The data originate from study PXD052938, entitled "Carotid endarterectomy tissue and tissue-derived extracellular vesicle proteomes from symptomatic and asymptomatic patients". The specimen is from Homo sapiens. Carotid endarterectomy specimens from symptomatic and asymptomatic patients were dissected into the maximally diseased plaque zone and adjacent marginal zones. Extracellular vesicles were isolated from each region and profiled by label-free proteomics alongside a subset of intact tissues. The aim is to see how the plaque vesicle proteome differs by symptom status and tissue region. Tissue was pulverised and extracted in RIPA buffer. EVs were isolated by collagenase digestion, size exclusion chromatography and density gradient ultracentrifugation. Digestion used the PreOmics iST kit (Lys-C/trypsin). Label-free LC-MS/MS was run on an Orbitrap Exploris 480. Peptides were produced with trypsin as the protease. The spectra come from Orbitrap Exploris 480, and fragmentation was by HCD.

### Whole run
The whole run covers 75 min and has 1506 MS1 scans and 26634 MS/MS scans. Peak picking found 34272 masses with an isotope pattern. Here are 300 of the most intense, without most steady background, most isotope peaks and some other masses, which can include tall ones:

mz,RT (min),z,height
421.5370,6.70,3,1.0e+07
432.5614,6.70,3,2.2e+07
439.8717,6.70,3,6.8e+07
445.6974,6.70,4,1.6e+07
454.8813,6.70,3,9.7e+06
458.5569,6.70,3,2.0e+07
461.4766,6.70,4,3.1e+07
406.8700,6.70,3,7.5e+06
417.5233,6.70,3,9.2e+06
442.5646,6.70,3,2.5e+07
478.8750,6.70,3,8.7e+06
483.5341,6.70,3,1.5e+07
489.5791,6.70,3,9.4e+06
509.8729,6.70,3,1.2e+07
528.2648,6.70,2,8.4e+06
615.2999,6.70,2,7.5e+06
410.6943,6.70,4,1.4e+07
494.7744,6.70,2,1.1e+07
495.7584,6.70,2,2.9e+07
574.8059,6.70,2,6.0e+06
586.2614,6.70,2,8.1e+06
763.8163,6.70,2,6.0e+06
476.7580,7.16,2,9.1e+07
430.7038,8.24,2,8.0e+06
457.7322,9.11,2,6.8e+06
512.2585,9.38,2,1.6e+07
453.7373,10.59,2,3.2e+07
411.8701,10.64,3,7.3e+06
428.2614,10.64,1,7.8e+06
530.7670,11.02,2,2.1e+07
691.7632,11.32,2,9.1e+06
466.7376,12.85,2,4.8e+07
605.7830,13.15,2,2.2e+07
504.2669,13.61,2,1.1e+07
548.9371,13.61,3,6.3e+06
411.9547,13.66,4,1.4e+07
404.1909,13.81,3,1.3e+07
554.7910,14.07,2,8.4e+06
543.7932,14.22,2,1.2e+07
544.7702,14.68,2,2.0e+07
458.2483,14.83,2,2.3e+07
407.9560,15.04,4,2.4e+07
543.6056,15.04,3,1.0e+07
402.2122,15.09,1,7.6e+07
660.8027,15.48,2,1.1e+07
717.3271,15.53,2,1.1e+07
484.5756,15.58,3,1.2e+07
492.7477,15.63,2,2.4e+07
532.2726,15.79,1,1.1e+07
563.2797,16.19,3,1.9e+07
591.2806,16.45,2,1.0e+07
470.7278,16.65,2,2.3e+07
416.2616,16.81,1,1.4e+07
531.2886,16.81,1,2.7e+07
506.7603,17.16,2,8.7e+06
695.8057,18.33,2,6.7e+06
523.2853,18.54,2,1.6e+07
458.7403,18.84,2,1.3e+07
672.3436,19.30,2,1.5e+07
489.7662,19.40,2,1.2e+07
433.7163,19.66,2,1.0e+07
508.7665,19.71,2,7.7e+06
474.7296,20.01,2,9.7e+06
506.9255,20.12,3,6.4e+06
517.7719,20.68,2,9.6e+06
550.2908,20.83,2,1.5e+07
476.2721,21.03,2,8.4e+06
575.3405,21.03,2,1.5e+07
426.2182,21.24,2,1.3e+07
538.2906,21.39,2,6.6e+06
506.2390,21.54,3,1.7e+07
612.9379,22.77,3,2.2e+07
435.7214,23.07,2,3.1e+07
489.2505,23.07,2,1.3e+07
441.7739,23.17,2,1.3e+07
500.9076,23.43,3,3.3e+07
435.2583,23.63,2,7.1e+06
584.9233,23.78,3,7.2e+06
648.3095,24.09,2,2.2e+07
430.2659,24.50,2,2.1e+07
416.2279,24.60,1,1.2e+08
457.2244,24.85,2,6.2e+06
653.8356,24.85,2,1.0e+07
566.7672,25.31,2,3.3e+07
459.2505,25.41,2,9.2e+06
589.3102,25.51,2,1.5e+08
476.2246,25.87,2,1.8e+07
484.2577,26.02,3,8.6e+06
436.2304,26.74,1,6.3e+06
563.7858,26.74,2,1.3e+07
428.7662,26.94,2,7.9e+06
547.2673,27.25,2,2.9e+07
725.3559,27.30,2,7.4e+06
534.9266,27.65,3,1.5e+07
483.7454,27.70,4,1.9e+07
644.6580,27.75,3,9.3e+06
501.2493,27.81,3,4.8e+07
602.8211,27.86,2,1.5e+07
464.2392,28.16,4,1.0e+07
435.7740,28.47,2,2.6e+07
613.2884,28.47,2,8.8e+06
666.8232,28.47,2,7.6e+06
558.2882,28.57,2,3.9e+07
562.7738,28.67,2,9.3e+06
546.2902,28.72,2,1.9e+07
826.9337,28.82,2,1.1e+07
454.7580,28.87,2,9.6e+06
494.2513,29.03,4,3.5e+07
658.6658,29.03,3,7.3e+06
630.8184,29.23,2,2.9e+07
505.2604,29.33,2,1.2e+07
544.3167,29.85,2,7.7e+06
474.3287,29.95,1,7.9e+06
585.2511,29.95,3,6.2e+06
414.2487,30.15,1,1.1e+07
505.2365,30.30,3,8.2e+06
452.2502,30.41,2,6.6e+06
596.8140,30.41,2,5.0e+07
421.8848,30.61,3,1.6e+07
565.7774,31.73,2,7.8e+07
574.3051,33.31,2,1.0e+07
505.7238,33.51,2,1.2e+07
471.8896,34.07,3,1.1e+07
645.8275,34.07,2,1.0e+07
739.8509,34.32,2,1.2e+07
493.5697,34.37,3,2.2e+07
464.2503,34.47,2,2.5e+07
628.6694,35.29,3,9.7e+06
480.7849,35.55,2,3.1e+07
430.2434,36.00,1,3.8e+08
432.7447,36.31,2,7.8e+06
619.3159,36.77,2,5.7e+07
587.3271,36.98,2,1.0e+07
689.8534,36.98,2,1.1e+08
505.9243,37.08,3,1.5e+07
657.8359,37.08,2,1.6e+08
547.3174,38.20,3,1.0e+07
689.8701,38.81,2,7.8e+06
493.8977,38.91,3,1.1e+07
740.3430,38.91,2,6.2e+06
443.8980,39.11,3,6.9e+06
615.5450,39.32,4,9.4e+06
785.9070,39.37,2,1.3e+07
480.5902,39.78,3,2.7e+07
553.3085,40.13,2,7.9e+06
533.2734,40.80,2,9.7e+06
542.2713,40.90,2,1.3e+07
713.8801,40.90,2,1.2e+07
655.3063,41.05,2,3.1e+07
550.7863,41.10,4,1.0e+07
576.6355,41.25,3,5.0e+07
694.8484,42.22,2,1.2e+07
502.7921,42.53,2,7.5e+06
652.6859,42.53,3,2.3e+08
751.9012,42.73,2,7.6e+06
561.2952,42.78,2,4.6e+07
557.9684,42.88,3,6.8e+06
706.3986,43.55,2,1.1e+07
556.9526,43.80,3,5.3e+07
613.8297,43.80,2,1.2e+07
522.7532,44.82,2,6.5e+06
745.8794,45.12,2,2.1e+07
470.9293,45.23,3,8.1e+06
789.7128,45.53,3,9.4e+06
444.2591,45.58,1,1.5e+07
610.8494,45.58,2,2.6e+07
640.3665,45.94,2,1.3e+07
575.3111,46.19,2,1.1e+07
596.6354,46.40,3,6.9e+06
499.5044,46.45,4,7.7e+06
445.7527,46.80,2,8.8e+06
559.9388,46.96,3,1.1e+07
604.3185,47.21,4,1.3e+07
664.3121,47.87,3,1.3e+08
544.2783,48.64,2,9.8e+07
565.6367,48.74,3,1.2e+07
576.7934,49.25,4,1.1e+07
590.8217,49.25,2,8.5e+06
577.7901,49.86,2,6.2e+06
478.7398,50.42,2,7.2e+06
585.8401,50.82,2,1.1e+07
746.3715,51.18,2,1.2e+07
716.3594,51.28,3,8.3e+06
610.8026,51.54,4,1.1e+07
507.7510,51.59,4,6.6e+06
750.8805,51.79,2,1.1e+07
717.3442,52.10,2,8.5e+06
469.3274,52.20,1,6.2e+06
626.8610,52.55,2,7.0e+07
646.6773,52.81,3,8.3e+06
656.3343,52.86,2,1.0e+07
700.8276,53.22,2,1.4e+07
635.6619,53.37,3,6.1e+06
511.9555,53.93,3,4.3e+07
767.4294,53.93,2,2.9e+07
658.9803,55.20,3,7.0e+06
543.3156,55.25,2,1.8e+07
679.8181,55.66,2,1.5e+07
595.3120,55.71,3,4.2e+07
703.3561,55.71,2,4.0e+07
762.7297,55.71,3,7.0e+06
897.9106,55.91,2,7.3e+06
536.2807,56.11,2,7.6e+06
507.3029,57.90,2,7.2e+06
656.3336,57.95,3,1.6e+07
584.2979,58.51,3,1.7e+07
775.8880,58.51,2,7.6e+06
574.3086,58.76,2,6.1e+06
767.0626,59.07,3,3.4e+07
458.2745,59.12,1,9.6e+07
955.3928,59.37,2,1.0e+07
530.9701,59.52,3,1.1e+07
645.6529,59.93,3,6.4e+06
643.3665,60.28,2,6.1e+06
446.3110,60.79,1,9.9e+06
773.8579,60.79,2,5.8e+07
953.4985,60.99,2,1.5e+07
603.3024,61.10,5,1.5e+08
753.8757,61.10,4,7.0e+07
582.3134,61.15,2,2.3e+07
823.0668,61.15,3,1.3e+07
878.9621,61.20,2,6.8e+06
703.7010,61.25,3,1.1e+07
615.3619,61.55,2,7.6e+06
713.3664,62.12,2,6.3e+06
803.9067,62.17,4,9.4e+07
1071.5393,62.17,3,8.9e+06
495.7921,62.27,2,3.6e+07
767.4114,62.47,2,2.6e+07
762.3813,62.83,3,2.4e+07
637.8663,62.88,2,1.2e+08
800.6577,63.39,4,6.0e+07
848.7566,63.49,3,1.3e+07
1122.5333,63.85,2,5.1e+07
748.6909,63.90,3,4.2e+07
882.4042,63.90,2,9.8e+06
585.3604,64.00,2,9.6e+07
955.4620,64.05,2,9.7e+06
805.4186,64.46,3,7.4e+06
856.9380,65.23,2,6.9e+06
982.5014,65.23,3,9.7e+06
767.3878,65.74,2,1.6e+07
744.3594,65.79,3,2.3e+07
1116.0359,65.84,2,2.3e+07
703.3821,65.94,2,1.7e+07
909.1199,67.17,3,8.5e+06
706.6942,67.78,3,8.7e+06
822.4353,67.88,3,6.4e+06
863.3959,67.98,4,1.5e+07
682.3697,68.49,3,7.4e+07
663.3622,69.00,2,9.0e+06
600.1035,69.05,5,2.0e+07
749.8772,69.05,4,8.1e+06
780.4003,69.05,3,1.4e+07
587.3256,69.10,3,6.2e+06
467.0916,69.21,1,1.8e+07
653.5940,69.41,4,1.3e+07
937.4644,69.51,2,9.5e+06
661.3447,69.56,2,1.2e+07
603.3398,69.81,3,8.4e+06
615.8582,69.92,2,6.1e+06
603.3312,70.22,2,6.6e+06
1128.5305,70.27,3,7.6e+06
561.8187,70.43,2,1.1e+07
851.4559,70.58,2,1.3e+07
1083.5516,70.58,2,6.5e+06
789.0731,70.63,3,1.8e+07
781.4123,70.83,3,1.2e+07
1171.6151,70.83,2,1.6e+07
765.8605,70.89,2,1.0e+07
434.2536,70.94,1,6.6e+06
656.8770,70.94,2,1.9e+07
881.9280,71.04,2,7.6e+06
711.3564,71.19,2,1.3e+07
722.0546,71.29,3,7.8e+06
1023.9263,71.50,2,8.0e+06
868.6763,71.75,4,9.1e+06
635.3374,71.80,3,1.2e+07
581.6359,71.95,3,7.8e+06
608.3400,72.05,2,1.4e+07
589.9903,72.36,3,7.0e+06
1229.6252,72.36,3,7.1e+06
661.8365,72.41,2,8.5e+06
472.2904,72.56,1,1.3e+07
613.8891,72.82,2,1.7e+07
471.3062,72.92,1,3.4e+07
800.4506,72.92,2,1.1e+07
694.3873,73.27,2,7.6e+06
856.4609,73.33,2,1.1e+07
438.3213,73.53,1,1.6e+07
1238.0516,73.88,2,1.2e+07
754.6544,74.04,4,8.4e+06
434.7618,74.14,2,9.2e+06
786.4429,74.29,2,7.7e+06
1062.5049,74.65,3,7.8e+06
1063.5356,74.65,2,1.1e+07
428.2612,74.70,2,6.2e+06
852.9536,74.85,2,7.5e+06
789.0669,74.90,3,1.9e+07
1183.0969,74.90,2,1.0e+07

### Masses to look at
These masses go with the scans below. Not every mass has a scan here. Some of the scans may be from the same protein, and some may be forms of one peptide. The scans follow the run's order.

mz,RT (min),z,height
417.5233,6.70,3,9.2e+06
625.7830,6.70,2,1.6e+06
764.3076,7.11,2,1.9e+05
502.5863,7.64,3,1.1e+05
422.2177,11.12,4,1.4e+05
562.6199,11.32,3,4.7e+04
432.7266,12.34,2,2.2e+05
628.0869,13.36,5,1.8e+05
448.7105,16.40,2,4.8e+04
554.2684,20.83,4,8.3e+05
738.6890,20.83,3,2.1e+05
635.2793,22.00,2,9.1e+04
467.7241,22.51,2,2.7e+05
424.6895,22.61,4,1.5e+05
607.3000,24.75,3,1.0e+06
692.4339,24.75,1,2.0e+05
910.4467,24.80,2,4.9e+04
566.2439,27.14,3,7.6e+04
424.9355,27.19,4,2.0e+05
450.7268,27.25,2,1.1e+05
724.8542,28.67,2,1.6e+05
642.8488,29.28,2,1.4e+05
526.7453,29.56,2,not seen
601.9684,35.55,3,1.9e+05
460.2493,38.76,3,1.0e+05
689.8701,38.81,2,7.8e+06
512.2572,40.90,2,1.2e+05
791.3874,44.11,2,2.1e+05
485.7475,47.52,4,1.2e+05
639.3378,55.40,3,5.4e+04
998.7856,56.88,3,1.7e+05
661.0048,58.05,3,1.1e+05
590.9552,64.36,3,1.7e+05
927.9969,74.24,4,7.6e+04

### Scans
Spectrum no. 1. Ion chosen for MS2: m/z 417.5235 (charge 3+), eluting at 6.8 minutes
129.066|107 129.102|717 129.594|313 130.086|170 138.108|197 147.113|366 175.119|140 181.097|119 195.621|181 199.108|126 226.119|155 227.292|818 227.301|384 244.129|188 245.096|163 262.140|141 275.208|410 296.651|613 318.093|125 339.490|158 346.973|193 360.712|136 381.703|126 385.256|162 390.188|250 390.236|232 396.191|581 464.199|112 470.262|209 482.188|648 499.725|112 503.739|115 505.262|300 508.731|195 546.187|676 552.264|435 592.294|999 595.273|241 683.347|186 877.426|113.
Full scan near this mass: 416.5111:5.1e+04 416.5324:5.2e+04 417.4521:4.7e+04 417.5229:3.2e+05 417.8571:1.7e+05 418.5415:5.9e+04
Peptide call: M[Oxidation]PEDGLSDDKK
Match confidence: 0.98
Assignments: y1-18 129.102, y2-17(2+) 129.594, y1-17 130.086, y2(2+) 138.108, y1 147.113, b2-64 181.097, y3(2+) 195.621, y4-18(2+) 244.129, b2 245.096, y2 275.208, y5(2+) 296.651, int. SDD 318.093, y7(2+) 381.703, y3 390.236, prec-64(3+) 396.191, b5-64 482.188, y9(2+) 503.739, y4 505.262, b5 546.187, y10(2+) 552.264, y5 592.294, b6-64 595.273, y8 877.426

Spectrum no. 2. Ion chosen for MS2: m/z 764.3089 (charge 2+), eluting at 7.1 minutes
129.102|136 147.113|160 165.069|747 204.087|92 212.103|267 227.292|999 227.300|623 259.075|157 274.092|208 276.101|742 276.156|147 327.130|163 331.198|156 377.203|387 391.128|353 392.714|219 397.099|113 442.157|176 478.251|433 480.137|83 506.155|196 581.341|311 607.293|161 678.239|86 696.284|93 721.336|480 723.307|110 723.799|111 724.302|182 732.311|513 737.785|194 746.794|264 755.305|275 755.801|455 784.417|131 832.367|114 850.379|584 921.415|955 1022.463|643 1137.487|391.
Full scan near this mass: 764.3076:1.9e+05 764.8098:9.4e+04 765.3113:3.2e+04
Peptide call: M[Oxidation]QN[Deamidated]DTAENETTEK
Match confidence: 0.99
Assignments: y1-18 129.102, y1 147.113, b2-64 212.103, b2-17 259.075, b2 276.101, y2 276.156, b3-64 327.130, y3 377.203, b3 391.128, b4-64 442.157, y4 478.251, b4 506.155, y5 607.293, b6 678.239, y6 721.336, prec-64(2+) 732.311, prec-18(2+) 755.305, prec-17(2+) 755.801, y7-18 832.367, y7 850.379, y8 921.415, y9 1022.463, y10 1137.487

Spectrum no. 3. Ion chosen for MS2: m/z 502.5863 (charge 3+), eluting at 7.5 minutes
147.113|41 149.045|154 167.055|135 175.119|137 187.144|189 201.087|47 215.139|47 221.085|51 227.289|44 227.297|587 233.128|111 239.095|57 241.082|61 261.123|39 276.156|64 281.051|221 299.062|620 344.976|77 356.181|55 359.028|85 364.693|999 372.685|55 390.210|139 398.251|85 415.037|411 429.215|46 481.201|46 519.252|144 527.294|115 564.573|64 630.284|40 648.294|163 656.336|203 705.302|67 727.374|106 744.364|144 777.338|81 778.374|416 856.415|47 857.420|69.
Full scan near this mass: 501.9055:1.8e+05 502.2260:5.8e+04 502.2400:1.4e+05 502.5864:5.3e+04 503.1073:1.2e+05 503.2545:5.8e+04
Peptide call: RYIETDPANRDR
Match confidence: 0.30
Assignments: y1 175.119, y6-17(2+) 356.181, y6(2+) 364.693, y3-17 429.215, b6 778.374, b7-18 857.420
Looks chimeric with: RQLEEAEEESQR (3+, m/z 501.91): y3 390.210, b3 398.251, y4 519.252, b4 527.294, y5 648.294, b5 656.336, b6 727.374, y6 777.338, b7 856.415

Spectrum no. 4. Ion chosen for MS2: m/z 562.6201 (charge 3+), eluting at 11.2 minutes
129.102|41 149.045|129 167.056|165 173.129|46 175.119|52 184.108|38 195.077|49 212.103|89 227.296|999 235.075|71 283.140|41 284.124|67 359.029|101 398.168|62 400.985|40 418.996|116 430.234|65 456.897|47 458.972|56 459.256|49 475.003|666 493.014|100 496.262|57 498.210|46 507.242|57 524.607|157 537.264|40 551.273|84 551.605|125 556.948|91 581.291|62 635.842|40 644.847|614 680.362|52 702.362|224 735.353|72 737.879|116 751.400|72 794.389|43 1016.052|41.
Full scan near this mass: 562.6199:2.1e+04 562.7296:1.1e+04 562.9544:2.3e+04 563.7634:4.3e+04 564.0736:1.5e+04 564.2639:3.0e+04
Peptide call: NPADPQRIPSNPSHR
Match confidence: 0.90
Assignments: y1 175.119, a2 184.108, b2-17 195.077, b2 212.103, b3 283.140, int. PAD 284.124, b4 398.168, y4 496.262, y14(3+) 524.607, prec-17(3+) 556.948, y11-18(2+) 635.842, y11(2+) 644.847, y12(2+) 702.362, y13(2+) 737.879, y7 794.389

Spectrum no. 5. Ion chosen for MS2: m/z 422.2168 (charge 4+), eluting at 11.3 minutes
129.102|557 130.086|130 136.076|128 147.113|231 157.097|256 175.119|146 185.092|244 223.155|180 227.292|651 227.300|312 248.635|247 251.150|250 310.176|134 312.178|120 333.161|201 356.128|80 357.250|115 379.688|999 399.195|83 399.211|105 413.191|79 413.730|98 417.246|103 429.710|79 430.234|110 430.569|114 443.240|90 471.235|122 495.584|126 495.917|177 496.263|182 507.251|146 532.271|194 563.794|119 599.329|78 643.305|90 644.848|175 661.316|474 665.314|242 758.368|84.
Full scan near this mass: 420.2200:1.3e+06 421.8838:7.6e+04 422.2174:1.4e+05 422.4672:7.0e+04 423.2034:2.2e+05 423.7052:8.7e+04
The same neutral mass as scan 4, in a different charge state and at about the same time. Shared peaks include scan 4's y1, y4 and y11(2+).
Peptide call: NPADPQRIPSNPSHR
Match confidence: 0.90
Assignments: y1 175.119, y4(2+) 248.635, y2 312.178, y3 399.211, y11(3+) 430.234, y11(3+) isotope 430.569, y4 496.263, y11(2+) 644.848

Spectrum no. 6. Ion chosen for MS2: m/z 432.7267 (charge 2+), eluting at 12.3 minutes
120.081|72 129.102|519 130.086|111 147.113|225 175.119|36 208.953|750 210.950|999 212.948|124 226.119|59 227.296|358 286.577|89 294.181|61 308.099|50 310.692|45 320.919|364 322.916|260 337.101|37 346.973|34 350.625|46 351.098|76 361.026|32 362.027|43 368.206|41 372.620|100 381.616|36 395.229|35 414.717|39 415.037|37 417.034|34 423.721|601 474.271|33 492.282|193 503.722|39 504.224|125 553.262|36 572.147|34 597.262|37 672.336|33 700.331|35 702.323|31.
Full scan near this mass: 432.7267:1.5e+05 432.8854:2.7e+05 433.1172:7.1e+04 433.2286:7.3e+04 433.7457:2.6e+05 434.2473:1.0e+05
Peptide call: EDKPTFK
Match confidence: 0.99
Assignments: Imm-F 120.081, y1-18 129.102, y1-17 130.086, y1 147.113, y2 294.181, y5(2+) 310.692, y6(2+) 368.206, y3 395.229, prec-18(2+) 423.721, y4-18 474.271, y4 492.282, b5-18 553.262, b6-18 700.331

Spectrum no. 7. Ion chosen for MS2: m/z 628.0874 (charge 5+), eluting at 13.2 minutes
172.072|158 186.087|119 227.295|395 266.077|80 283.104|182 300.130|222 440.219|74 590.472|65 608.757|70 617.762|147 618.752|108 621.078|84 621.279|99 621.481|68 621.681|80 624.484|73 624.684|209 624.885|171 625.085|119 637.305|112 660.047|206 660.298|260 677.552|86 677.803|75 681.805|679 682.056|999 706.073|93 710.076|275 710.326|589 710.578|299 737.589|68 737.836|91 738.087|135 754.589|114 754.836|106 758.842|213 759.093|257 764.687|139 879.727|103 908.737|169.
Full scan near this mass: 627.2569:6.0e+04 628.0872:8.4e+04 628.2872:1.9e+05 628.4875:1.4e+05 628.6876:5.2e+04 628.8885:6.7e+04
Peptide call: NGQISSEEPKQEEEREQGSDEISHHEK
Match confidence: 0.90
Assignments: b2 172.072, b3-17 283.104, b3 300.130, y7(2+) 440.219, prec-18(5+) 624.484, prec-17(5+) 624.684, prec-17(5+) isotope 624.885, prec-17(5+) 2nd isotope 625.085, y5 637.305, y19(3+) 764.687, y22(3+) 879.727, b24(3+) 908.737

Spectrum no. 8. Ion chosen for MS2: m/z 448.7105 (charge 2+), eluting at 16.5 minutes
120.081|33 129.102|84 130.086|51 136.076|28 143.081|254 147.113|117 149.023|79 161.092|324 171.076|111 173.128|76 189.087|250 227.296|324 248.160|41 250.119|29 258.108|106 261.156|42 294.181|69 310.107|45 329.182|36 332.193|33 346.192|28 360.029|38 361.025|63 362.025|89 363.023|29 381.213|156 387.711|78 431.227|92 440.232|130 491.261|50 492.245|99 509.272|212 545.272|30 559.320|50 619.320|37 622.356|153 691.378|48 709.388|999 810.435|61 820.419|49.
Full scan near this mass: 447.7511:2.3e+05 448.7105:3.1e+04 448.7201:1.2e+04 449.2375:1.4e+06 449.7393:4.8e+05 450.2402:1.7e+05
Peptide call: C[Trioxidation]SVNLANK
Match confidence: 0.35
Assignments: y1-18 129.102, y1-17 130.086, y1 147.113, y2 261.156, a3 310.107, y3 332.193, y5 559.320

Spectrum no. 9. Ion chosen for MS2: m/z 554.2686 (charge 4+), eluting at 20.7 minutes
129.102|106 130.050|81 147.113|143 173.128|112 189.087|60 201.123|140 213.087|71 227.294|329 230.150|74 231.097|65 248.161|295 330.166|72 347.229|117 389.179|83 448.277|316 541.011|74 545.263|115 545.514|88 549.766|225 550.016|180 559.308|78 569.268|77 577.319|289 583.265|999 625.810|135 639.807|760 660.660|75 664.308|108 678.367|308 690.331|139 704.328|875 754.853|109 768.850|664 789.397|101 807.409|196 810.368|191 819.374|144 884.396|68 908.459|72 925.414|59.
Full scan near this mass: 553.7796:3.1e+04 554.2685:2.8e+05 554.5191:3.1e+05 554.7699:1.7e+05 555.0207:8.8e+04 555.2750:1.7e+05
Peptide call: SESRQERYEIEETETVTK
Match confidence: 0.99
Assignments: y1-18 129.102, y1 147.113, int. TV-28 173.128, a2 189.087, int. TV 201.123, int. ET-18 213.087, y2-18 230.150, int. ET 231.097, y2 248.161, int. ETV 330.166, y3 347.229, b9(3+) 389.179, y4 448.277, prec-18(4+) 549.766, prec-17(4+) 550.016, y5-18 559.308, y5 577.319, b9(2+) 583.265, b10(2+) 639.807, y6 678.367, b11(2+) 704.328, b12(2+) 768.850, y7-18 789.397, y7 807.409, b13-18(2+) 810.368, b13(2+) 819.374, b15-18(2+) 925.414

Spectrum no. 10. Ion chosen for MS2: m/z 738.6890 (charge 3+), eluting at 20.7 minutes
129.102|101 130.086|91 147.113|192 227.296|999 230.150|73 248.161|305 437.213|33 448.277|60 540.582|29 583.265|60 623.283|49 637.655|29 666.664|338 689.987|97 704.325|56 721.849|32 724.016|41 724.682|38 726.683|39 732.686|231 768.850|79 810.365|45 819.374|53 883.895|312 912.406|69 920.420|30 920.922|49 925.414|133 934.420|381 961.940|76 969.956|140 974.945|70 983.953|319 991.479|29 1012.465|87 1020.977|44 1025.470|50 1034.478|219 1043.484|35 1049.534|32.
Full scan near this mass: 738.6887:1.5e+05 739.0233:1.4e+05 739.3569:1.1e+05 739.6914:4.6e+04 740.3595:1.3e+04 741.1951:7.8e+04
The same neutral mass as scan 9, in a different charge state and at about the same time. The peaks in common include scan 9's b9(2+), b11(2+), b12(2+), b13(2+), y1, y2 and y4.
Peptide call: SESRQERYEIEETETVTK
Match confidence: 0.99
Assignments: y1-18 129.102, y1-17 130.086, y1 147.113, y2-18 230.150, y2 248.161, b7(2+) 437.213, y4 448.277, b9(2+) 583.265, y15(3+) 637.655, y16(3+) 666.664, b11(2+) 704.325, prec-18(3+) 732.686, b12(2+) 768.850, b13-18(2+) 810.365, b13(2+) 819.374, b14(2+) 883.895, b15-18(2+) 925.414, b15(2+) 934.420, b16-18(2+) 974.945, b16(2+) 983.953, b17-18(2+) 1025.470, b17(2+) 1034.478, y9 1049.534

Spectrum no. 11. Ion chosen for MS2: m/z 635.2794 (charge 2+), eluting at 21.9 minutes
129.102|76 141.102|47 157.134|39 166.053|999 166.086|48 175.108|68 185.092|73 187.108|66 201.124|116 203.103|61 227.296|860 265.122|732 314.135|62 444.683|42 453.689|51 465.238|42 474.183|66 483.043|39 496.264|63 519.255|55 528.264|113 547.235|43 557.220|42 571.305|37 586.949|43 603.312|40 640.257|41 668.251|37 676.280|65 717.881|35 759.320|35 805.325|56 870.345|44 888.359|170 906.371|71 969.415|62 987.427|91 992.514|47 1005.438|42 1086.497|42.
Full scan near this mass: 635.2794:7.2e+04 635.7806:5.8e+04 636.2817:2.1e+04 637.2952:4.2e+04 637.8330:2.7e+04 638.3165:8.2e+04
Peptide call: TTESQEETVVM[Oxidation]
Match confidence: 0.99
Assignments: y1 166.053, a2 175.108, b2-18 185.092, y2-64 201.124, b2 203.103, y2 265.122, b3-18 314.135, y4 465.238, int. ESQE 474.183, b5 547.235, b6 676.280, b7 805.325, b8-18 888.359, b8 906.371, b9-18 987.427, b9 1005.438, b10-18 1086.497

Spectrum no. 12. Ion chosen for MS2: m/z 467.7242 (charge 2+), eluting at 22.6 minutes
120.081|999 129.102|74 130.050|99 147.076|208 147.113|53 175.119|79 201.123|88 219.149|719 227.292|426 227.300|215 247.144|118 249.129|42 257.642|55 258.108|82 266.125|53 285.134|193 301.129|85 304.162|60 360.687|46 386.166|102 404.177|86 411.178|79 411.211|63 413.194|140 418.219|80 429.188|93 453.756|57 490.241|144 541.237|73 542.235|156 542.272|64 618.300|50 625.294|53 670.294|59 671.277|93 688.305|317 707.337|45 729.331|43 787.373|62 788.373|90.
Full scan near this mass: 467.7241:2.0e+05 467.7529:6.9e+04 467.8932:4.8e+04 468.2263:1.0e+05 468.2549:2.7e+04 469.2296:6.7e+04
Peptide call: FVFHQEQ
Match confidence: 0.99
Assignments: Imm-F 120.081, y1-17 130.050, y1 147.076, a2 219.149, b2 247.144, y2-18 258.108, int. HQ 266.125, int. FH 285.134, y3-18 386.166, y3 404.177, int. FHQ 413.194, y4 541.237, int. FHQE 542.235, y5-18 670.294, y5-17 671.277, y5 688.305, y6 787.373, b6 788.373

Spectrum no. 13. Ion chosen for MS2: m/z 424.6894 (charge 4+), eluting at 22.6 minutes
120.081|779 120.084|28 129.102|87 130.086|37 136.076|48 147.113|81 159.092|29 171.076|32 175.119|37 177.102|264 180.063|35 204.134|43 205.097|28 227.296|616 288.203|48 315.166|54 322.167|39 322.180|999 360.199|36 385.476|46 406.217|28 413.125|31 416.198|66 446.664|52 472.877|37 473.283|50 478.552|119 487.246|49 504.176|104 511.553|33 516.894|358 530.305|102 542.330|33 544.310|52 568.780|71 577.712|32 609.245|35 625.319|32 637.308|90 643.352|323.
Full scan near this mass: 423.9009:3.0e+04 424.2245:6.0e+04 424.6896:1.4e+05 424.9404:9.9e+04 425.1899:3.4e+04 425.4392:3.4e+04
Peptide call: FDC[Carbamidomethyl]HYC[Carbamidomethyl]RDPLQGK
Match confidence: 0.99
Assignments: Imm-F 120.081, y1-18 129.102, y1-17 130.086, Imm-Y 136.076, y1 147.113, y2 204.134, y3-17 315.166, b8(3+) 385.476, int. DC[Carbamidomethyl]H 413.125, y11(3+) 478.552, y8(2+) 487.246, y12(3+) 516.894, y5 542.330, y9(2+) 568.780, b8(2+) 577.712, y10(2+) 637.308

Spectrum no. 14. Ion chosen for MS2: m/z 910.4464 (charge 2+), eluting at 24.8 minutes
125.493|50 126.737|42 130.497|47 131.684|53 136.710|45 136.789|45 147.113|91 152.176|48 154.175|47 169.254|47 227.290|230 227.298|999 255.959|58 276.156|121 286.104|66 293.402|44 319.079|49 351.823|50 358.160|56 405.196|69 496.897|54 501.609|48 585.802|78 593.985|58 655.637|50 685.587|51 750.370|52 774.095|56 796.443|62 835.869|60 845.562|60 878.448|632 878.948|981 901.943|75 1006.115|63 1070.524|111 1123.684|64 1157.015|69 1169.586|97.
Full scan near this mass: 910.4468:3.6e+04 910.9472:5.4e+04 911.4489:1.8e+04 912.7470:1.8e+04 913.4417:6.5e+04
Peptide call: RGSIGENQVEVM[Oxidation]VEEK
Match confidence: 0.90
Assignments: y1 147.113, y2 276.156, y3 405.196, y6 750.370, prec-64(2+) 878.448, prec-64(2+) isotope 878.948, b10 1070.524, b11 1169.586

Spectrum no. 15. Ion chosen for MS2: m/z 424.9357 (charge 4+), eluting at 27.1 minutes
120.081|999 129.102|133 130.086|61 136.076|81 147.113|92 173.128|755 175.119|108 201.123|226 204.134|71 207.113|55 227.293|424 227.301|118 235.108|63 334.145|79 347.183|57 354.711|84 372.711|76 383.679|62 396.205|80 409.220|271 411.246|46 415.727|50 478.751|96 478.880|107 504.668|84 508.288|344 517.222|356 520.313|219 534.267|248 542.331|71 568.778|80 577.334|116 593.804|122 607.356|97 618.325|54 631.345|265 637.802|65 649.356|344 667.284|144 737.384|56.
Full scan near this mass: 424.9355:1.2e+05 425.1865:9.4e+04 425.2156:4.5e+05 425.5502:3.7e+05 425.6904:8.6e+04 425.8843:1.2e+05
Peptide call: FDC[Carbamidomethyl]HYC[Carbamidomethyl]RDPLQ[Deamidated]GK
Match confidence: 0.25
Also possible: FDC[Carbamidomethyl]HYC[Carbamidomethyl]R[Deamidated]DPLQGK (prob. 0.20)
Same sequence; the site is what is uncertain.
Assignments under the best match: Imm-F 120.081, y1-18 129.102, y1-17 130.086, Imm-Y 136.076, y1 147.113, y2 204.134, a2 235.108, y11(3+) 478.880, y12(3+) 517.222, y10(2+) 637.802

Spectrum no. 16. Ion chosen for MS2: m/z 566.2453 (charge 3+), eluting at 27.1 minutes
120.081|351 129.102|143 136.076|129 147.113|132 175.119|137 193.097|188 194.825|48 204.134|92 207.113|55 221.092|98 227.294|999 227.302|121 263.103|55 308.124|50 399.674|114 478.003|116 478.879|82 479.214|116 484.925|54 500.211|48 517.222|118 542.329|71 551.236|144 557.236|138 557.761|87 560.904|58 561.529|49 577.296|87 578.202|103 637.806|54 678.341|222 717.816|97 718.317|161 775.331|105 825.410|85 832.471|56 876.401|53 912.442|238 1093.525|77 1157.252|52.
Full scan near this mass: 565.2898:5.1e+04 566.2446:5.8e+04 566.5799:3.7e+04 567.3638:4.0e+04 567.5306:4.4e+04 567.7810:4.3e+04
Peptide call: FDC[Carbamidomethyl]HYC[Carbamidomethyl]R[Deamidated]DPLQGK
Match confidence: 0.40
Also possible: FDC[Carbamidomethyl]HYC[Carbamidomethyl]RDPLQ[Deamidated]GK (prob. 0.05)
Same sequence; the site is what is uncertain.
Assignments under the best match: Imm-F 120.081, y1-18 129.102, Imm-Y 136.076, y1 147.113, y2 204.134, b2 263.103, y11(3+) 478.879, y11(3+) isotope 479.214, y12(3+) 517.222, y5 542.329, b8(2+) 578.202, y10(2+) 637.806, y11(2+) 717.816, y11(2+) isotope 718.317, y12(2+) 775.331

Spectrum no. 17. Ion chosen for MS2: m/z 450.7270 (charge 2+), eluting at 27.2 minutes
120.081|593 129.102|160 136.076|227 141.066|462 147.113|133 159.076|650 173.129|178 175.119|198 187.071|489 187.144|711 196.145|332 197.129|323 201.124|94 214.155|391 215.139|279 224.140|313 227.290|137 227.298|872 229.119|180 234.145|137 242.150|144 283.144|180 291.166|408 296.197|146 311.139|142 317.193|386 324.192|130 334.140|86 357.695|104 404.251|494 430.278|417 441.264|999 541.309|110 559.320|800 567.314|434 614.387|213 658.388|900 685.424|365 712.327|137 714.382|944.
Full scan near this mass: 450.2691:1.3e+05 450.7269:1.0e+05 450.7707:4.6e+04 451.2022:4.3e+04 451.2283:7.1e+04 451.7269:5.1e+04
Peptide call: GEFYIGSK
Match confidence: 0.99
Assignments: Imm-F 120.081, y1-18 129.102, Imm-Y 136.076, y1 147.113, a2 159.076, b2 187.071, y2 234.145, y3 291.166, b3 334.140, y6(2+) 357.695, y4 404.251, y5 567.314, y6 714.382
Looks chimeric with: QLVEIAAR (2+, m/z 450.27): y1 175.119, b2 242.150, y3 317.193, y4 430.278, y5 559.320, y6 658.388

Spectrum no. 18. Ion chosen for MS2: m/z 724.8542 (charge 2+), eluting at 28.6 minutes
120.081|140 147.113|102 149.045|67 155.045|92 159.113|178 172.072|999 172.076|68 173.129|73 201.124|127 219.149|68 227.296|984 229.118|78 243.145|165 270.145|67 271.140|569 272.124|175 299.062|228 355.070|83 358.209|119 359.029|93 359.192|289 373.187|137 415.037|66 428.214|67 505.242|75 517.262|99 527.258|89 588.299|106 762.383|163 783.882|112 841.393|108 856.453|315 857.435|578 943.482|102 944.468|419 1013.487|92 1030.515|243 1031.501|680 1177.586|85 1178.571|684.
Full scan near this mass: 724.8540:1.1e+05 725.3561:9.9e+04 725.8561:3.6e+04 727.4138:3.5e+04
Peptide call: GNVFSSPTAAGTPN[Deamidated]K
Match confidence: 0.95
Assignments: Imm-F 120.081, y1 147.113, b2-17 155.045, b2 172.072, a3 243.145, int. PTA 270.145, b3 271.140, int. SSP 272.124, y3 359.192, b5 505.242, y5 517.262, y6 588.299, y9 857.435, y10 944.468, y11-18 1013.487, y11 1031.501, y12 1178.571

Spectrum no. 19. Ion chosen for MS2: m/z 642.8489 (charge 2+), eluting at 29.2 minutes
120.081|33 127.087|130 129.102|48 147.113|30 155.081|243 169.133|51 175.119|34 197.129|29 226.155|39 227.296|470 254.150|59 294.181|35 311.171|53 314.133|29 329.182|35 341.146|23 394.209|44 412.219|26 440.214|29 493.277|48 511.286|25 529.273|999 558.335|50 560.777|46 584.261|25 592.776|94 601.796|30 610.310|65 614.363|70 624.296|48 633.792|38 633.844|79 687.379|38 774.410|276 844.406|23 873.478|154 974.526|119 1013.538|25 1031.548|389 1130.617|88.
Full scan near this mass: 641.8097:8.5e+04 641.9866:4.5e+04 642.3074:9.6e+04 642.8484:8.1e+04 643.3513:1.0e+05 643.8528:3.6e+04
Peptide call: GPVGTVSEAQLAR
Match confidence: 0.99
Assignments: a2 127.087, b2 155.081, int. PV-28 169.133, y1 175.119, int. PV 197.129, a3 226.155, b3 254.150, b4 311.171, b5-18 394.209, b5 412.219, b6-18 493.277, b6 511.286, y5 558.335, prec-18(2+) 633.844, y6 687.379, y7 774.410, y8 873.478, y9 974.526, y10-18 1013.538, y10 1031.548, y11 1130.617

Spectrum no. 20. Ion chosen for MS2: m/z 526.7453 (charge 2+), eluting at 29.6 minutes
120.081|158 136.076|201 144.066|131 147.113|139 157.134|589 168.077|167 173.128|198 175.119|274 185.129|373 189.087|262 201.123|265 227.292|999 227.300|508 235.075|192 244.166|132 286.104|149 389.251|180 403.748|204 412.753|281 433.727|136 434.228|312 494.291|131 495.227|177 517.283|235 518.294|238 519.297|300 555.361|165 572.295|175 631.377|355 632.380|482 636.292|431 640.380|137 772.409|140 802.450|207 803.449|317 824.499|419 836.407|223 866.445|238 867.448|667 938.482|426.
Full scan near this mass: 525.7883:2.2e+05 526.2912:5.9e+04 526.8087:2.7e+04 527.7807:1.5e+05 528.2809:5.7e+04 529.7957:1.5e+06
Peptide call: DTSIM[Oxidation]QWR
Match confidence: 0.90
Assignments: y1 175.119, a2 189.087, b3-18 286.104, y4-64 572.295, y4 636.292, y6-64 772.409, y6 836.407

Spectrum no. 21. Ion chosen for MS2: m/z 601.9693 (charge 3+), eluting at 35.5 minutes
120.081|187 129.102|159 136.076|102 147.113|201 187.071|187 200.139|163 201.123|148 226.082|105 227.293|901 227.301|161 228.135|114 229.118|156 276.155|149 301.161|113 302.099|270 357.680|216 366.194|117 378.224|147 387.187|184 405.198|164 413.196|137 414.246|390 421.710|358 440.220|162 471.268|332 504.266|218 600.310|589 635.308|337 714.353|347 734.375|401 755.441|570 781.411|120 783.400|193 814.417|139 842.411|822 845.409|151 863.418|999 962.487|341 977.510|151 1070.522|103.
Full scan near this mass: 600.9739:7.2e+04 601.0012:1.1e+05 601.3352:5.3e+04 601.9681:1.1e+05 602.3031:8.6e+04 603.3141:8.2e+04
Relative to scan 14, this peptide measures about 15.99 Da lighter. Shared peaks include scan 14's b10, y1, y2 and y3. Moved by the same mass: scan 14's y6 to 734.375.
Peptide call: RGSIGENQVEVMVEEK
Match confidence: 0.99
Assignments: y1-18 129.102, y1 147.113, int. GE 187.071, int. QV-28 200.139, int. SI 201.123, int. QV 228.135, int. VE 229.118, y2 276.155, b3 301.161, b7(2+) 357.680, y3-18 387.187, y3 405.198, b8-17(2+) 413.196, b4 414.246, b8(2+) 421.710, b5 471.268, y4 504.266, b6 600.310, y5 635.308, b7 714.353, y6 734.375, a8 814.417, b8 842.411, y7-18 845.409, y7 863.418, y8 962.487, b10 1070.522

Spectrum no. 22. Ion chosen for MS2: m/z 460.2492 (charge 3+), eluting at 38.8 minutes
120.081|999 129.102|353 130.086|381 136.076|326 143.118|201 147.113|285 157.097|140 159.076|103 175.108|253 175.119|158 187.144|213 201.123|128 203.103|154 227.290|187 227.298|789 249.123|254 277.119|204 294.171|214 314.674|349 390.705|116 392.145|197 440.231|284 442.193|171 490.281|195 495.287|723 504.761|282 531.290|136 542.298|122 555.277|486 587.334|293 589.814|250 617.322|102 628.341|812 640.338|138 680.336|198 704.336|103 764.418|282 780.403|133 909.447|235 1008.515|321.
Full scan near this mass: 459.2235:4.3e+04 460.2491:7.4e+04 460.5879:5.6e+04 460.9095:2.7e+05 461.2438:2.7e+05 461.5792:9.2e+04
Peptide call: PAASDLPVPAEGVR
Match confidence: 0.85
Assignments: y1 175.119, y6(2+) 314.674, b5 442.193, y5 531.290, b6 555.277, y6 628.341

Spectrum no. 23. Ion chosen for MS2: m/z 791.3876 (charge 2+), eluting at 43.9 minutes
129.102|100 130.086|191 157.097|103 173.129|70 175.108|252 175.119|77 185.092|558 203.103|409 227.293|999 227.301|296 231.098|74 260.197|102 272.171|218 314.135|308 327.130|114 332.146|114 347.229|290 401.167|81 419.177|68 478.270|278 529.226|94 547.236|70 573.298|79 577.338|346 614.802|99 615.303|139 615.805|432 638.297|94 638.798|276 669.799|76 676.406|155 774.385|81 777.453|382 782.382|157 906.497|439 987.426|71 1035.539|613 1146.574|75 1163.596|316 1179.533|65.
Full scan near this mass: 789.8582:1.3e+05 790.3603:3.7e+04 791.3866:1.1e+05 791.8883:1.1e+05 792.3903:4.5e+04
Compared with scan 11, the neutral mass is about 312.22 Da heavier. Recurring here: scan 11's b2 and b5. Shifted by that mass: scan 11's y1 to 478.270 (y4 here), y2 to 577.338 (y5 here), y4 to 777.453 (y7 here).
Peptide call: TTESQEETVVMSLK
Match confidence: 0.99
Assignments: y1-18 129.102, y1-17 130.086, a2 175.108, b2-18 185.092, b2 203.103, int. TE 231.098, y2 260.197, b3-18 314.135, b3 332.146, y3 347.229, b4-18 401.167, b4 419.177, y4 478.270, b5-18 529.226, b5 547.236, y10-18(2+) 573.298, y5 577.338, y6 676.406, y7 777.453, prec-18(2+) 782.382, y8 906.497, b9-18 987.426, y9 1035.539, y10-17 1146.574, y10 1163.596

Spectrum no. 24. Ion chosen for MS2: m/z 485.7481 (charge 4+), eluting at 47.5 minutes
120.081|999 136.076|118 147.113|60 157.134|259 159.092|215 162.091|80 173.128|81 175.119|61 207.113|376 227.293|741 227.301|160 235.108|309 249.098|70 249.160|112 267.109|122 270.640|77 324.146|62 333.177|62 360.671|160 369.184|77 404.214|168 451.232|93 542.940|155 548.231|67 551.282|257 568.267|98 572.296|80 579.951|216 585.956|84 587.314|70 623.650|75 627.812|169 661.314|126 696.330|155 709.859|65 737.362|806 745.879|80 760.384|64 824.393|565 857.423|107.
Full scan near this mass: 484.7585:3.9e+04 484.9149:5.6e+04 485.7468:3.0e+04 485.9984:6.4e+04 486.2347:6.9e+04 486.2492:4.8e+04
Peptide call: ALEHAFQLEHIM[Oxidation]DLTR
Match confidence: 0.90
Assignments: Imm-F 120.081, a2 157.134, y1 175.119, b4 451.232, y13(3+) 542.940, y9(2+) 572.296, y14(3+) 585.956, y5-64 587.314, y15(3+) 623.650, y10-17(2+) 627.812, y11(2+) 709.859, b14-17(2+) 824.393
Looks chimeric with: FSWFAGEK (2+, m/z 486.23): y1 147.113, b2 235.108, y3 333.177, y4 404.214, y5 551.282, y6 737.362

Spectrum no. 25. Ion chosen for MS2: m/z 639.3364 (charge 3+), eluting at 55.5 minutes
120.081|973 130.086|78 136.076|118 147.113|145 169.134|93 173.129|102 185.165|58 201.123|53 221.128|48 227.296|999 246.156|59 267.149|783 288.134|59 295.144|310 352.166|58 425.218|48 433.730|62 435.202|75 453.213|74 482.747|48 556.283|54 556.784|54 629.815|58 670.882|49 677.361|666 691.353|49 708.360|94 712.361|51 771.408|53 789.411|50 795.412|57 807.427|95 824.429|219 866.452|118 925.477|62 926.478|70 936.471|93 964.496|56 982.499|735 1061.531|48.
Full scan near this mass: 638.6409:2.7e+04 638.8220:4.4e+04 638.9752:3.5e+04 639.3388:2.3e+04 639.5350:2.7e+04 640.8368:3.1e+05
Peptide call: NPHVALYALEVM[Oxidation]ESVVK with an M+1 precursor
Match confidence: 0.75
Assignments: y1-17 130.086, Imm-Y 136.076, y1 147.113, y3(2+) 173.129, b8-17(2+) 425.218, b8(2+) 433.730, y6 708.360, y7-18 789.411, b7 795.412, y7 807.427, b8 866.452, y8 936.471

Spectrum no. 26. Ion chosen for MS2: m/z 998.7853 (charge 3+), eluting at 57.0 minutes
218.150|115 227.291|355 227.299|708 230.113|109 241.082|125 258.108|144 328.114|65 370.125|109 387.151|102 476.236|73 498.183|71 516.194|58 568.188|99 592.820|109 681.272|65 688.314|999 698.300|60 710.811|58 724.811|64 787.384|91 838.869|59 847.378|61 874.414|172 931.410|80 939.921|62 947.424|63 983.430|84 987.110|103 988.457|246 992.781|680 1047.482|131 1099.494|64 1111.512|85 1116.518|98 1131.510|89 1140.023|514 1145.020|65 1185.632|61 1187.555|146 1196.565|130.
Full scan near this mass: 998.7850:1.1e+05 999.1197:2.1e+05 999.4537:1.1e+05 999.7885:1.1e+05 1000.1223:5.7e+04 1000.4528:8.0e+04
Peptide call: QEEESLGQVTDQVEVNAQNSVPDEEAK with a sodium ion in place of a proton (+21.982 Da); the site is not settled
Match confidence: 0.90
Assignments: y2 218.150, a2 230.113, b2-17 241.082, b2 258.108, b3-17 370.125, b3 387.151, y4 476.236, b4-18 498.183, b4 516.194, y6 688.314, b6-18 698.300, y7 787.384, y8 874.414, y17(2+) 947.424, b9-17 983.430, y9 988.457, prec-18(3+) 992.781, y19(2+) 1047.482, y10-17 1099.494, y20(2+) 1111.512, y10 1116.518, y21-17(2+) 1131.510, y21(2+) 1140.023, y11 1187.555, y22(2+) 1196.565

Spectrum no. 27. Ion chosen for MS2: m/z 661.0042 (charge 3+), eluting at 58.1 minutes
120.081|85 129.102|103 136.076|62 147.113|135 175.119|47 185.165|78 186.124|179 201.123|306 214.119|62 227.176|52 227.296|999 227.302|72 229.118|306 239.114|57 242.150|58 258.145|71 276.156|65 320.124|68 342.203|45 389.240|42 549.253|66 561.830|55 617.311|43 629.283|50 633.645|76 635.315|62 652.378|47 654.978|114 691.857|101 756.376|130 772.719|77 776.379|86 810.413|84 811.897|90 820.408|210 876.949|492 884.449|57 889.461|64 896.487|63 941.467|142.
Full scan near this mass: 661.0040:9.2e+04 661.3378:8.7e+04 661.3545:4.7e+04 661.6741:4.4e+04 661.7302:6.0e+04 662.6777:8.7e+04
Peptide call: VELQELNDRFANYIEK
Match confidence: 0.99
Assignments: Imm-F 120.081, y1-18 129.102, Imm-Y 136.076, y1 147.113, a2 201.123, b2 229.118, int. LQ 242.150, y2-18 258.145, y2 276.156, b3 342.203, y3 389.240, y10(2+) 635.315, y11(2+) 691.857, y12(2+) 756.376, y13-17(2+) 811.897, y13(2+) 820.408, y14(2+) 876.949, y7 884.449

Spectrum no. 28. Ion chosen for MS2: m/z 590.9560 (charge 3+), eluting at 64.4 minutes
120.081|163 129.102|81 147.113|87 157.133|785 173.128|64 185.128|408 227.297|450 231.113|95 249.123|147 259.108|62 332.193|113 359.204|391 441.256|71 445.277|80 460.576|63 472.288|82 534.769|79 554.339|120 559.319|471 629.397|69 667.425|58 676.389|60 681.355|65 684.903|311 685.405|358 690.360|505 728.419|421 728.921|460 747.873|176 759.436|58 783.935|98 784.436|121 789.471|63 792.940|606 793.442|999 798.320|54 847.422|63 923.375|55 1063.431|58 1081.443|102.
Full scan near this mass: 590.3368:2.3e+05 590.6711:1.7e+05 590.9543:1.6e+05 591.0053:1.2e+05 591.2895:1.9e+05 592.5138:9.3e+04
Peptide call: EFDPTITDASLSLPSR with a sodium ion in place of a proton (+21.982 Da); the site is not settled
Match confidence: 0.40
Assignments: Imm-F 120.081, a2 249.123, b2-18 259.108, y3 359.204, y13(3+) 460.576, y4 472.288, y10(2+) 534.769, y5 559.319, y13-18(2+) 681.355, y13(2+) 690.360, y14(2+) 747.873, y7 759.436, b8-18 923.375, b10-18 1081.443

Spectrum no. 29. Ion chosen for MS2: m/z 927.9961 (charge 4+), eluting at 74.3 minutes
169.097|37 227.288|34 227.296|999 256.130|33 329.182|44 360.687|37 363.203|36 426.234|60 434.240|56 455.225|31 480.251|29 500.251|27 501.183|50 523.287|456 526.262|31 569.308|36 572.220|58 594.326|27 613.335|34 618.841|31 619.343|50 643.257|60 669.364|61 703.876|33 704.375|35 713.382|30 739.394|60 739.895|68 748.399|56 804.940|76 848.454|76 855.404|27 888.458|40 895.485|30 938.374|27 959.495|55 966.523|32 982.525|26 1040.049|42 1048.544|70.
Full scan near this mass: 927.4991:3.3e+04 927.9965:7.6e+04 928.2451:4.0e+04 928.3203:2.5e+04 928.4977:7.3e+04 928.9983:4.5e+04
Peptide call: YRLPPGVDPAAVTSALSPEGVLSIQAAPASAQAPPPAAA
Match confidence: 0.90
Assignments: int. PAS 256.130, y4 329.182, int. APPP 363.203, y5 426.234, int. PPPAA 434.240, int. PASAQ 455.225, y6 523.287, int. PASAQA 526.262, b11(2+) 569.308, y7 594.326, b12(2+) 618.841, b13(2+) 669.364, b14-18(2+) 703.876, b14-18(2+) isotope 704.375, b15-18(2+) 739.394, b15-18(2+) isotope 739.895, b15(2+) 748.399, b16(2+) 804.940, b17(2+) 848.454, y12 1048.544

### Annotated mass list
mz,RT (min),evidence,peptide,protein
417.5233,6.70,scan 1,M[Oxidation]PEDGLSDDKK,CALD1
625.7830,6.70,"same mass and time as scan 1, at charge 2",M[Oxidation]PEDGLSDDKK,CALD1
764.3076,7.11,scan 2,M[Oxidation]QN[Deamidated]DTAENETTEK,CALD1
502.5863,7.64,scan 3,RYIETDPANRDR (only a guess),"GSN, if the peptide is right"
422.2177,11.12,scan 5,NPADPQRIPSNPSHR,EFEMP1
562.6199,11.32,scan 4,NPADPQRIPSNPSHR,EFEMP1
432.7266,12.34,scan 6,EDKPTFK,CALD1
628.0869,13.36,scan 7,NGQISSEEPKQEEEREQGSDEISHHEK,CALD1
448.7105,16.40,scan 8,C[Trioxidation]SVNLANK (only a guess),"FHL1 (or a close relative), if the peptide is right"
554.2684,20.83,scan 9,SESRQERYEIEETETVTK,CALD1
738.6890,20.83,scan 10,SESRQERYEIEETETVTK,CALD1
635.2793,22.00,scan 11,TTESQEETVVM[Oxidation],CALD1
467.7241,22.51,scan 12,FVFHQEQ,FHL1 (or a close relative)
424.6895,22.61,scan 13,FDC[Carbamidomethyl]HYC[Carbamidomethyl]RDPLQGK,FHL1 (or a close relative)
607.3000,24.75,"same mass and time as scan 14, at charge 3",RGSIGENQVEVM[Oxidation]VEEK,CALD1
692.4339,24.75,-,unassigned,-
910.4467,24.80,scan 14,RGSIGENQVEVM[Oxidation]VEEK,CALD1
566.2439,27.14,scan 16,FDC[Carbamidomethyl]HYC[Carbamidomethyl]R[Deamidated]DPLQGK (only a guess),"FHL1 (or a close relative), if the peptide is right"
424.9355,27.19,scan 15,FDC[Carbamidomethyl]HYC[Carbamidomethyl]RDPLQ[Deamidated]GK (only a guess),"FHL1 (or a close relative), if the peptide is right"
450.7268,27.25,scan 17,GEFYIGSK,CP
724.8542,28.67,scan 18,GNVFSSPTAAGTPN[Deamidated]K,CALD1
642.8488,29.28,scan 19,GPVGTVSEAQLAR,MYOF
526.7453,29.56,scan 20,DTSIM[Oxidation]QWR,EML1
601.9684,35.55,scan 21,RGSIGENQVEVMVEEK,CALD1
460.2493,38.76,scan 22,PAASDLPVPAEGVR,CALD1
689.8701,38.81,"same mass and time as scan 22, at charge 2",PAASDLPVPAEGVR,CALD1
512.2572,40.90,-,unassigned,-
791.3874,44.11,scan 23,TTESQEETVVMSLK,CALD1
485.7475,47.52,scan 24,ALEHAFQLEHIM[Oxidation]DLTR,DYNC1H1
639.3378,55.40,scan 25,NPHVALYALEVM[Oxidation]ESVVK with an M+1 precursor (uncertain),"HGS, if the peptide is right"
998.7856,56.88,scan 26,QEEESLGQVTDQVEVNAQNSVPDEEAK with a sodium ion in place of a proton (+21.982 Da) (unlocalised),CALD1
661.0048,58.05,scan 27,VELQELNDRFANYIEK,DES
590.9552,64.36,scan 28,"EFDPTITDASLSLPSR plus a sodium ion in place of a proton (+21.982 Da), site not determined (only a guess)","CALD1, if the peptide is right"
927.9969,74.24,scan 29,YRLPPGVDPAAVTSALSPEGVLSIQAAPASAQAPPPAAA,HSPB6

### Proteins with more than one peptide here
- Scans 1, 2, 6, 7, 9, 10, 11, 14, 18, 21, 22, 23 and 26: 11 peptides of Caldesmon (CALD1, Q05682). These scans cover residues 54-80, 137-149, 153-170, 200-256, 453-459, 622-632, 697-710 and 719-733 of its 793 residues. Scan 28 may belong here too.
- Scans 12 and 13: 2 peptides of Isoform 1 of Four and a half LIM domains protein 1 (FHL1, Q13642-1). These scans cover residues 5-17 and 264-270 of its 280 residues. Each could also come from a close relative. Scans 8, 15 and 16 may belong here too.